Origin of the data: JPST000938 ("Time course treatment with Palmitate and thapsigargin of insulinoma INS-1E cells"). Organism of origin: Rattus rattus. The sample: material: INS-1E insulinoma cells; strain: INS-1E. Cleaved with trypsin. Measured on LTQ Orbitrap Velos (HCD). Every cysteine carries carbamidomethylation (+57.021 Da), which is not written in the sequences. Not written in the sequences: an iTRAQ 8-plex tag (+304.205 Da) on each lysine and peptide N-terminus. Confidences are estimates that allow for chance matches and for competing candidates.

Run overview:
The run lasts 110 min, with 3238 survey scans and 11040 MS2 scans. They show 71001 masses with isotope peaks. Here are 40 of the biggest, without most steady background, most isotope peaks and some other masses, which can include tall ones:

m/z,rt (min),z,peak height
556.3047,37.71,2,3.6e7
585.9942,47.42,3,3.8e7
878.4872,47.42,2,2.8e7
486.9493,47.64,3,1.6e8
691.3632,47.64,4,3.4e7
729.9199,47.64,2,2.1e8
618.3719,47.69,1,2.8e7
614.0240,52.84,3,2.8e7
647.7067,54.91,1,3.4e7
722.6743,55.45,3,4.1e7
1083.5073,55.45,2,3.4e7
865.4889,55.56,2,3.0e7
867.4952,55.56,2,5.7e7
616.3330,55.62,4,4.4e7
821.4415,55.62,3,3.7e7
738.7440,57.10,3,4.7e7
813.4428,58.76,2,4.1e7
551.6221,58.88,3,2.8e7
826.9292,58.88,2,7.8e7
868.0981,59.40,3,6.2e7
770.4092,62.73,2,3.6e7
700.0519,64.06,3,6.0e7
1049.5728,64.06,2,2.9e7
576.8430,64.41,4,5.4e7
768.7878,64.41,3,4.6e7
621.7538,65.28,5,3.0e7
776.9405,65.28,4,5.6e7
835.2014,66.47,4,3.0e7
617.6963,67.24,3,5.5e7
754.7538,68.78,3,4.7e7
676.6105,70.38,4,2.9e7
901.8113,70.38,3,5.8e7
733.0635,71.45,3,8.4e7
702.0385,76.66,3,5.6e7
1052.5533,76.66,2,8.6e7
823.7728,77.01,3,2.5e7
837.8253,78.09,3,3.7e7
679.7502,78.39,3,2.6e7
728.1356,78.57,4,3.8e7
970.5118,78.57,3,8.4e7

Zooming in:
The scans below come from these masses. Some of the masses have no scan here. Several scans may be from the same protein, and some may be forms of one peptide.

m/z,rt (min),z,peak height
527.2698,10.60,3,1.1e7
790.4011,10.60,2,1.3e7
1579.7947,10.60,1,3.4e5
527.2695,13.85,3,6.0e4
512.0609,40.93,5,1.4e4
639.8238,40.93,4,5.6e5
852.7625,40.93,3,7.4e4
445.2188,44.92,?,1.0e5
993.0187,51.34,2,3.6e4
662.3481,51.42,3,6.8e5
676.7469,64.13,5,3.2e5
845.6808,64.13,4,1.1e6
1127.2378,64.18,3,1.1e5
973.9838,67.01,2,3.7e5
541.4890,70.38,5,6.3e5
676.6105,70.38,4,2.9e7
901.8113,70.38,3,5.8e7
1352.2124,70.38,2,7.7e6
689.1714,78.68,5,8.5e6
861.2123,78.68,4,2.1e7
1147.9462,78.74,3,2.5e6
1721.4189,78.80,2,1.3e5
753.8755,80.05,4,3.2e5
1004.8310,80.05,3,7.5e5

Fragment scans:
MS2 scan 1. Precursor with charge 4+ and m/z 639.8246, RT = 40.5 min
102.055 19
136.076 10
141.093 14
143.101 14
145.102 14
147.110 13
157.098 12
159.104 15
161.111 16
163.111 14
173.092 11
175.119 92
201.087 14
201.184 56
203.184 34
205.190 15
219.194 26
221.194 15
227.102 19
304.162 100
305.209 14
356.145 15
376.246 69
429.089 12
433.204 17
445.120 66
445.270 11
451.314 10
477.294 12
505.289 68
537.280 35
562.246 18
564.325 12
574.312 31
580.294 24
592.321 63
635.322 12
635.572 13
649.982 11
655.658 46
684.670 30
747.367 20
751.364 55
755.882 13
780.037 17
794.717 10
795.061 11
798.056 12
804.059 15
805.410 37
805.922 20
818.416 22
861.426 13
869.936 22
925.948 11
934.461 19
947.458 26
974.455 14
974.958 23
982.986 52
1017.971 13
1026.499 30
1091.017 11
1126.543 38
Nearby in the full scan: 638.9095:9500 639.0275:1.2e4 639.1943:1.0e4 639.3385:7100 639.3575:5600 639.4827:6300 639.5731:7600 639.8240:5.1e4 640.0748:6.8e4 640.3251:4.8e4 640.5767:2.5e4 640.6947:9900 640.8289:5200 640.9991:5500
Fragment ions:
* 175.119 = y1
* 304.162 = y2
* 433.204 = y3
* 562.246 = y4
* 755.882 = y9++
* 805.410 = y10++
* 537.280 = y10+++
* 869.936 = y11++
* 580.294 = y11+++
* 934.461 = y12++
* 982.986 = y13++
* 655.658 = y13+++
* 1026.499 = y14++
* 684.670 = y14+++
* 1091.017 = y15++
* 376.246 = b1
* 505.289 = b2
* 592.321 = b3
* 818.416 = b5
* 947.458 = b6
* 794.717 = b15+++
* 747.367 = y9-NH3++
* 861.426 = y11-NH3++
* 925.948 = y12-NH3++
* 974.455 = y13-NH3++
* 1017.971 = y14-NH3++
* 574.312 = b3-H2O
* 477.294 = a2
* 564.325 = a3
* 635.322 = precursor-H2O++++
* 635.572 = precursor-NH3++++
* 227.102 = internal PE
* 356.145 = internal PEE
* 102.055 = immonium E
* 305.209 = tag ion
* 795.061 = b15+++ M+1
* 805.922 = y10++ M+1
* 974.958 = y13-NH3++ M+1
Peptide call: AESPEEVACRKEEEER
Estimated probability: 99%
From: E3 ubiquitin-protein ligase HUWE1 (Huwe1, P51593, Rattus norvegicus)

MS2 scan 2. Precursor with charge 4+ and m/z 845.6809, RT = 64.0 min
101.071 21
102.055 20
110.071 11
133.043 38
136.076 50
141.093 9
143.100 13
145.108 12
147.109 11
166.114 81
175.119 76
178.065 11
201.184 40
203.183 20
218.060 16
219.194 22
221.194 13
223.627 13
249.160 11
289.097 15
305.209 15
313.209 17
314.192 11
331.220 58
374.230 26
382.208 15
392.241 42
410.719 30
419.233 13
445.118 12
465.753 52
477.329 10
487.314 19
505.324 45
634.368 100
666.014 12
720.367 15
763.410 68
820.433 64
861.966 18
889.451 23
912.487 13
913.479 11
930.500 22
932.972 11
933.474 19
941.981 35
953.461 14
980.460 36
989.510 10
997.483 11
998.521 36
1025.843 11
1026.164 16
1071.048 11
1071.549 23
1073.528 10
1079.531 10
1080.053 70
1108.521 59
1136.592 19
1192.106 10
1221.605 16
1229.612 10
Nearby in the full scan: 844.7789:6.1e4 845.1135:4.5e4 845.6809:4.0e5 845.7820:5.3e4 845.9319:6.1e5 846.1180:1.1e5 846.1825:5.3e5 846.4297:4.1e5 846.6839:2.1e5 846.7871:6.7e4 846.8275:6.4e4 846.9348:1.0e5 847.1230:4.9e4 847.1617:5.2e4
Fragment ions:
* 175.119 = y1
* 331.220 = y2
* 166.114 = y2++
* 223.627 = y3++
* 930.500 = y7
* 465.753 = y7++
* 861.966 = y12++
* 941.981 = y13++
* 998.521 = y14++
* 666.014 = y14+++
* 1080.053 = y15++
* 720.367 = y15+++
* 1136.592 = y16++
* 392.241 = b1
* 505.324 = b2
* 634.368 = b3
* 763.410 = b4
* 820.433 = b5
* 980.460 = b6
* 1108.521 = b7
* 1221.605 = b8
* 313.209 = y2-H2O
* 314.192 = y2-NH3
* 912.487 = y7-H2O
* 913.479 = y7-NH3
* 932.972 = y13-H2O++
* 933.474 = y13-NH3++
* 989.510 = y14-H2O++
* 1071.048 = y15-H2O++
* 1071.549 = y15-NH3++
* 1192.106 = y17-NH3++
* 487.314 = b2-H2O
* 477.329 = a2
* 218.060 = internal GC
* 289.097 = internal CQ
* 101.071 = immonium Q
* 102.055 = immonium E
* 133.043 = immonium C(cam)
* 136.076 = immonium Y
* 305.209 = tag ion
Peptide call: SLEEGCQIYLCGTKSDLLEEDRR
Estimated probability: 99%
From: RAB24, member RAS oncogene family (Rab24, A0A096MKB0, Rattus norvegicus)

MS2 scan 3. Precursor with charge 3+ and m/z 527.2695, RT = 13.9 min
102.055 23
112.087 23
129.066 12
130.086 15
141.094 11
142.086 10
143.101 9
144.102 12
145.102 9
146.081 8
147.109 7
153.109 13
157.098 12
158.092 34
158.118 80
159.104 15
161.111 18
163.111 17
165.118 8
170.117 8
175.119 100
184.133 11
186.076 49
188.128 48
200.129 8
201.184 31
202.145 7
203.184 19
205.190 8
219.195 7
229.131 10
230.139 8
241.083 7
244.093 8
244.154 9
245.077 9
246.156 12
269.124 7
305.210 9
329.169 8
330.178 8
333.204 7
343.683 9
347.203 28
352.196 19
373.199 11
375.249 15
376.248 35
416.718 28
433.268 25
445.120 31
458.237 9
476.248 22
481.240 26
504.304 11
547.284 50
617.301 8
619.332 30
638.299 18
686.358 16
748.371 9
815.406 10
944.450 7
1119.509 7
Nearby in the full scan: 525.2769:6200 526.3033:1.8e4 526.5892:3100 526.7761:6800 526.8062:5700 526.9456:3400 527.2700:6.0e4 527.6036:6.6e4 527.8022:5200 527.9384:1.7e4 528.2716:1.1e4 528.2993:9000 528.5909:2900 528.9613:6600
Fragment ions:
* 175.119 = y1
* 246.156 = y2
* 347.203 = y3
* 476.248 = y4
* 547.284 = y5
* 352.196 = y6++
* 416.718 = y7++
* 481.240 = y8++
* 376.248 = b1
* 433.268 = b2
* 504.304 = b3
* 619.332 = b4
* 748.371 = b5
* 617.301 = b9++
* 158.092 = y1-NH3
* 229.131 = y2-NH3
* 330.178 = y3-NH3
* 458.237 = y4-H2O
* 686.358 = y6-NH3
* 343.683 = y6-NH3++
* 815.406 = y7-NH3
* 944.450 = y8-NH3
* 129.066 = internal GA
* 244.093 = internal GAD
* 245.077 = internal DE
* 102.055 = immonium E
* 112.087 = immonium R-NH3
* 305.210 = tag ion
Peptide call: AGADEERAETAR
Estimated probability: 99%
From: T-complex protein 1 subunit beta (Cct2, Q5XIM9, Rattus norvegicus)

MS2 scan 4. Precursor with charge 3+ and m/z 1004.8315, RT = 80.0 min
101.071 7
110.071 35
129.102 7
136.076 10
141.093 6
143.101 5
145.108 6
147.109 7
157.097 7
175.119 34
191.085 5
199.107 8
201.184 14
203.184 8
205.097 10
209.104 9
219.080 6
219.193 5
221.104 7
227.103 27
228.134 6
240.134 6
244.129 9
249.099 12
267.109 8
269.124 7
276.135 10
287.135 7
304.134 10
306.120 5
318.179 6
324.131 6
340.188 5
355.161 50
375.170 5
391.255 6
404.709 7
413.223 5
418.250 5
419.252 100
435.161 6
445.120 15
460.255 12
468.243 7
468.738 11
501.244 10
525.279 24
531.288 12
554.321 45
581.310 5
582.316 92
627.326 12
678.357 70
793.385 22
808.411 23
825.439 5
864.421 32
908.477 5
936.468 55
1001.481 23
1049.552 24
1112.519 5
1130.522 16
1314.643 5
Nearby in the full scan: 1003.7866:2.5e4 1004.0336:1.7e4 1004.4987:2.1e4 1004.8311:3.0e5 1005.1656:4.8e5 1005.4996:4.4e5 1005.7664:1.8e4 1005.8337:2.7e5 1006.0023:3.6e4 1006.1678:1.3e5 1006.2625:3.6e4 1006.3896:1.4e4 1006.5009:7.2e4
Fragment ions:
* 175.119 = y1
* 460.255 = y4
* 531.288 = y5
* 678.357 = y6
* 793.385 = y7
* 864.421 = y8
* 1001.481 = y9
* 501.244 = y9++
* 1130.522 = y10
* 1314.643 = y12
* 419.252 = b1
* 582.316 = b2
* 808.411 = b4
* 936.468 = b5
* 1049.552 = b6
* 287.135 = y2-NH3
* 1112.519 = y10-H2O
* 554.321 = a2
* 908.477 = a5
* 129.102 = internal GV-CO
* 157.097 = internal GV
* 191.085 = internal M[Oxidation]A-CO
* 199.107 = internal PE-CO
* 205.097 = internal FG
* 209.104 = internal HA
* 219.080 = internal M[Oxidation]A
* 227.103 = internal PE
* 228.134 = internal AGV
* 249.099 = internal EH-H2O
* 267.109 = internal EH
* 276.135 = internal FGA
* 304.134 = internal GVM[Oxidation]
* 318.179 = internal LFG
* 324.131 = internal HAD
* 355.161 = internal PEQ
* 375.170 = internal AGVM[Oxidation]
* 468.243 = internal PEQL
* 101.071 = immonium Q
* 110.071 = immonium H
* 136.076 = immonium Y
Peptide call: NYPEQLFGAAGVM[Oxidation]AIEHADFAGVER
Estimated probability: 99%
From: T-complex protein 1 subunit beta (Cct2, Q5XIM9, Rattus norvegicus)

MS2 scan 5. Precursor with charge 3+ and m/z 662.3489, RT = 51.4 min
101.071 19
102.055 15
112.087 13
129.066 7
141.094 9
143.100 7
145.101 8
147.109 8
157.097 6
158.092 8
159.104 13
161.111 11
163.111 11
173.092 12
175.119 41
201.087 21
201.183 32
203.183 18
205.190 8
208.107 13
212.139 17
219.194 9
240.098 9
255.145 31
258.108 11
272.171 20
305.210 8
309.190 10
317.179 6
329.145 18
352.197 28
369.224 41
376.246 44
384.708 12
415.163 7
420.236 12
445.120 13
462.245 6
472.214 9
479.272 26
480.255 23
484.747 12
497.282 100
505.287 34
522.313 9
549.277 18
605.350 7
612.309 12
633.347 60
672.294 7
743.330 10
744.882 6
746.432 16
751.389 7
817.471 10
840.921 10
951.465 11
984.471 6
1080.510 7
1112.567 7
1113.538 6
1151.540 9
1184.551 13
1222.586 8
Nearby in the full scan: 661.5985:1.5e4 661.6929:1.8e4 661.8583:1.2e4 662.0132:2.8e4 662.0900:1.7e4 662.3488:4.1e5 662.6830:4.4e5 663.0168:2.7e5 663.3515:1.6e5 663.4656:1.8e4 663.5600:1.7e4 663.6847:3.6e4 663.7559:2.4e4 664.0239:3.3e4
Fragment ions:
* 175.119 = y1
* 272.171 = y2
* 369.224 = y3
* 497.282 = y4
* 612.309 = y5
* 384.708 = y6++
* 484.747 = y8++
* 376.246 = b1
* 505.287 = b2
* 633.347 = b3
* 746.432 = b4
* 817.471 = b5
* 744.882 = b11++
* 158.092 = y1-NH3
* 255.145 = y2-NH3
* 352.197 = y3-NH3
* 479.272 = y4-H2O
* 480.255 = y4-NH3
* 751.389 = y6-NH3
* 951.465 = y8-NH3
* 1080.510 = y9-NH3
* 1151.540 = y10-NH3
* 1222.586 = y11-NH3
* 605.350 = a3
* 173.092 = internal AE-CO
* 201.087 = internal AE
* 240.098 = internal EQ-H2O
* 258.108 = internal EQ
* 472.214 = internal AERD
* 101.071 = immonium Q
* 102.055 = immonium E
* 112.087 = immonium R-NH3
* 305.210 = tag ion
Peptide call: AEQLAAEAERDQPPR
Estimated probability: 99%
From: Pre-mRNA-splicing factor SYF1 (Xab2, Q99PK0, Rattus norvegicus)

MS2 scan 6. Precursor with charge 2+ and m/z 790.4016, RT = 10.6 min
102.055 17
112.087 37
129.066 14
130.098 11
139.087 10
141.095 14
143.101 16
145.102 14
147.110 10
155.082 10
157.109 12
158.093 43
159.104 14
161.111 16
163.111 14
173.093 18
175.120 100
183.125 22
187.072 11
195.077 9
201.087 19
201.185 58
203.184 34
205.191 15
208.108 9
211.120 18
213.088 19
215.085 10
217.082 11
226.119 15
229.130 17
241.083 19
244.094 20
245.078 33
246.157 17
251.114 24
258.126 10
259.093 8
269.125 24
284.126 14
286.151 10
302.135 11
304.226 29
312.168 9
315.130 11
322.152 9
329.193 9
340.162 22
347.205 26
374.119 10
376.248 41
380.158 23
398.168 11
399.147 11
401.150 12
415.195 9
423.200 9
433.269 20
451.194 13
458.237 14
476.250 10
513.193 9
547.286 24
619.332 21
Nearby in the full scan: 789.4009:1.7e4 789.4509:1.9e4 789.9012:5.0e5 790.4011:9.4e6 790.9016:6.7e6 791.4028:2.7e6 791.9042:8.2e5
The same neutral mass as scan 3, in a different charge state, but 3 min earlier. The peaks in common include scan 3's b1, b2, b4, y1, y2, y3, y4 and y5.
Fragment ions:
* 175.120 = y1
* 246.157 = y2
* 347.205 = y3
* 476.250 = y4
* 547.286 = y5
* 376.248 = b1
* 433.269 = b2
* 619.332 = b4
* 157.109 = y1-H2O
* 158.093 = y1-NH3
* 229.130 = y2-NH3
* 329.193 = y3-H2O
* 458.237 = y4-H2O
* 244.094 = internal GAD
* 284.126 = internal AET-H2O
* 302.135 = internal AET
* 374.119 = internal DEE
* 415.195 = internal EER
* 102.055 = immonium E
* 112.087 = immonium R-NH3
Peptide call: AGADEERAETAR
Estimated probability: 99%
From: T-complex protein 1 subunit beta (Cct2, Q5XIM9, Rattus norvegicus)

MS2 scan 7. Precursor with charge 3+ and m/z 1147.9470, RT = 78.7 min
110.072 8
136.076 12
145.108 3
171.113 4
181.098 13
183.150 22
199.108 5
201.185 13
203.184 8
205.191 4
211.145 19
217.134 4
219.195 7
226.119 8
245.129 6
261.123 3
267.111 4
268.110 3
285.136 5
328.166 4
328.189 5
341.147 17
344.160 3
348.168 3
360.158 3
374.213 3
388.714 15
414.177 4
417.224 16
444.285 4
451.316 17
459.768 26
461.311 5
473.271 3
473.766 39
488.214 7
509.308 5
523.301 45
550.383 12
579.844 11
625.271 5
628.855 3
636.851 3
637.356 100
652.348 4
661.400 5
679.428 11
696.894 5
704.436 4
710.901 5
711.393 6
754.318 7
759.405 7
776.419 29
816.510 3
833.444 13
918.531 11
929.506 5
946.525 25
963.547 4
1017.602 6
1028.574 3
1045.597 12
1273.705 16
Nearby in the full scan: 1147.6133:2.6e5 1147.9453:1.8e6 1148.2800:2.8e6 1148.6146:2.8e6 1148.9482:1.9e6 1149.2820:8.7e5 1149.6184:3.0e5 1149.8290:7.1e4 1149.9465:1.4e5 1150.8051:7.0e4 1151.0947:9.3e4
Fragment ions:
* 451.316 = y1
* 550.383 = y2
* 679.428 = y3
* 963.547 = y5
* 652.348 = y8++
* 461.311 = b1
* 661.400 = b3
* 776.419 = b4
* 388.714 = b4++
* 833.444 = b5
* 417.224 = b5++
* 946.525 = b6
* 473.766 = b6++
* 1045.597 = b7
* 523.301 = b7++
* 579.844 = b8++
* 1273.705 = b9
* 637.356 = b9++
* 710.901 = b10++
* 759.405 = b11++
* 473.271 = y5-H2O++
* 929.506 = b6-NH3
* 1028.574 = b7-NH3
* 628.855 = b9-NH3++
* 918.531 = a6
* 1017.602 = a7
* 171.113 = internal GI
* 181.098 = internal PT-H2O
* 183.150 = internal PL-CO
* 199.108 = internal PT
* 211.145 = internal PL
* 217.134 = internal FP-CO
* 226.119 = internal PQ
* 245.129 = internal FP
* 261.123 = internal YP
* 267.111 = internal HE
* 285.136 = internal FH
* 328.189 = internal VLD
* 341.147 = internal PQD
* 360.158 = internal DFP
* 374.213 = internal PLY
* 414.177 = internal FHE
* 488.214 = internal FPQD
* 625.271 = internal PQDFH
* 754.318 = internal PQDFHE
* 110.072 = immonium H
* 136.076 = immonium Y
* 711.393 = b10++ M+1
Peptide call: RAEDGIVLDFPLYPTFPQDFHEVK
Estimated probability: 99%
From: Phenazine biosynthesis-like domain-containing protein (Pbld, Q68G31, Rattus norvegicus)

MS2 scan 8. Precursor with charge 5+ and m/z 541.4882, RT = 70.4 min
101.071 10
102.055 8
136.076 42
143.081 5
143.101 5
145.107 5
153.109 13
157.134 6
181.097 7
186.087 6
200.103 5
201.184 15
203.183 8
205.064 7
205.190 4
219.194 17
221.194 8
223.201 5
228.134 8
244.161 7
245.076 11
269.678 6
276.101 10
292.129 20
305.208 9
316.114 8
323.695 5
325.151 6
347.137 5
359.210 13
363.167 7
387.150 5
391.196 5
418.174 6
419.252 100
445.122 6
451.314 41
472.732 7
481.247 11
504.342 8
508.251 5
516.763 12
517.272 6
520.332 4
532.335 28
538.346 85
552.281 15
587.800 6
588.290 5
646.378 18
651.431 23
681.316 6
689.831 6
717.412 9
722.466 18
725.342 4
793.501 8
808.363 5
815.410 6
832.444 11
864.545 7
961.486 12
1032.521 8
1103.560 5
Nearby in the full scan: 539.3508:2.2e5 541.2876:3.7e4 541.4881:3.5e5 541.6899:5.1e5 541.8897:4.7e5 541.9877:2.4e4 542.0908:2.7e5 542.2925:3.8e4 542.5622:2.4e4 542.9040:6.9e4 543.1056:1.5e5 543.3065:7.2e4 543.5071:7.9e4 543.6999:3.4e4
Fragment ions:
* 451.314 = y1
* 538.346 = y2
* 269.678 = y2++
* 651.431 = y3
* 722.466 = y4
* 793.501 = y5
* 864.545 = y6
* 419.252 = b1
* 532.335 = b2
* 646.378 = b3
* 717.412 = b4
* 832.444 = b5
* 961.486 = b6
* 1032.521 = b7
* 1103.560 = b8
* 520.332 = y2-H2O
* 815.410 = b5-NH3
* 504.342 = a2
* 143.081 = internal AA
* 186.087 = internal NA
* 200.103 = internal QA
* 205.064 = internal M[Oxidation]G
* 228.134 = internal IN
* 245.076 = internal DE
* 276.101 = internal AM[Oxidation]G
* 292.129 = internal YQ
* 316.114 = internal ADE
* 347.137 = internal AAM[Oxidation]G
* 363.167 = internal YQA
* 387.150 = internal ADEA
* 391.196 = internal VYQ
* 101.071 = immonium Q
* 102.055 = immonium E
* 136.076 = immonium Y
* 305.208 = tag ion
Peptide call: NINADEAAAM[Oxidation]GAVYQAAALSK
Estimated probability: 99%
From: Hypoxia up-regulated protein 1 (Hyou1, Q63617, Rattus norvegicus)

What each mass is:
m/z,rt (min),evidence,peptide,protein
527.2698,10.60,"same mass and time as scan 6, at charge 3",AGADEERAETAR,Cct2
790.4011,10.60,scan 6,AGADEERAETAR,Cct2
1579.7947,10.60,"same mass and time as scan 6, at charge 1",AGADEERAETAR,Cct2
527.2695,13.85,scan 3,AGADEERAETAR,Cct2
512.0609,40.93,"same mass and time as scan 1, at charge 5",AESPEEVACRKEEEER,Huwe1
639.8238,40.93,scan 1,AESPEEVACRKEEEER,Huwe1
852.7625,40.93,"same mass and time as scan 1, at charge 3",AESPEEVACRKEEEER,Huwe1
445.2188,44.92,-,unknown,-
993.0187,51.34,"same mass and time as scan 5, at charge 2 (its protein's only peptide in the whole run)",AEQLAAEAERDQPPR,Xab2 (rests on one peptide)
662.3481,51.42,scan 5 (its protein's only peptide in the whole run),AEQLAAEAERDQPPR,Xab2 (rests on one peptide)
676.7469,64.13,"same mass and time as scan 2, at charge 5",SLEEGCQIYLCGTKSDLLEEDRR,Rab24
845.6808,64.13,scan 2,SLEEGCQIYLCGTKSDLLEEDRR,Rab24
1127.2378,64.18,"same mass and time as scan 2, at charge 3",SLEEGCQIYLCGTKSDLLEEDRR,Rab24
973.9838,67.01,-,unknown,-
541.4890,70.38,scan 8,NINADEAAAM[Oxidation]GAVYQAAALSK,Hyou1
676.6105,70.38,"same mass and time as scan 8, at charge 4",NINADEAAAM[Oxidation]GAVYQAAALSK,Hyou1
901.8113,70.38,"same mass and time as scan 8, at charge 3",NINADEAAAM[Oxidation]GAVYQAAALSK,Hyou1
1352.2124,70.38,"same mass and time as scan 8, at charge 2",NINADEAAAM[Oxidation]GAVYQAAALSK,Hyou1
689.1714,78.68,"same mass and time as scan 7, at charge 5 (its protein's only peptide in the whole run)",RAEDGIVLDFPLYPTFPQDFHEVK,Pbld (rests on one peptide)
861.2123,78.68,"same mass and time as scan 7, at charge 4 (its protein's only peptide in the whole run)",RAEDGIVLDFPLYPTFPQDFHEVK,Pbld (rests on one peptide)
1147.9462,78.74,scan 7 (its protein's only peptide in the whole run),RAEDGIVLDFPLYPTFPQDFHEVK,Pbld (rests on one peptide)
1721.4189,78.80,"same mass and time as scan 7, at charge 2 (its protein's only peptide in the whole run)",RAEDGIVLDFPLYPTFPQDFHEVK,Pbld (rests on one peptide)
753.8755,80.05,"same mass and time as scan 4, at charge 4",NYPEQLFGAAGVM[Oxidation]AIEHADFAGVER,Cct2
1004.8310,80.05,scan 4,NYPEQLFGAAGVM[Oxidation]AIEHADFAGVER,Cct2

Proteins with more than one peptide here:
- Scans 3, 4 and 6: 2 peptides of T-complex protein 1 subunit beta (Cct2, Q5XIM9, Rattus norvegicus). These scans cover residues 14-25 and 298-322 of its 535 residues.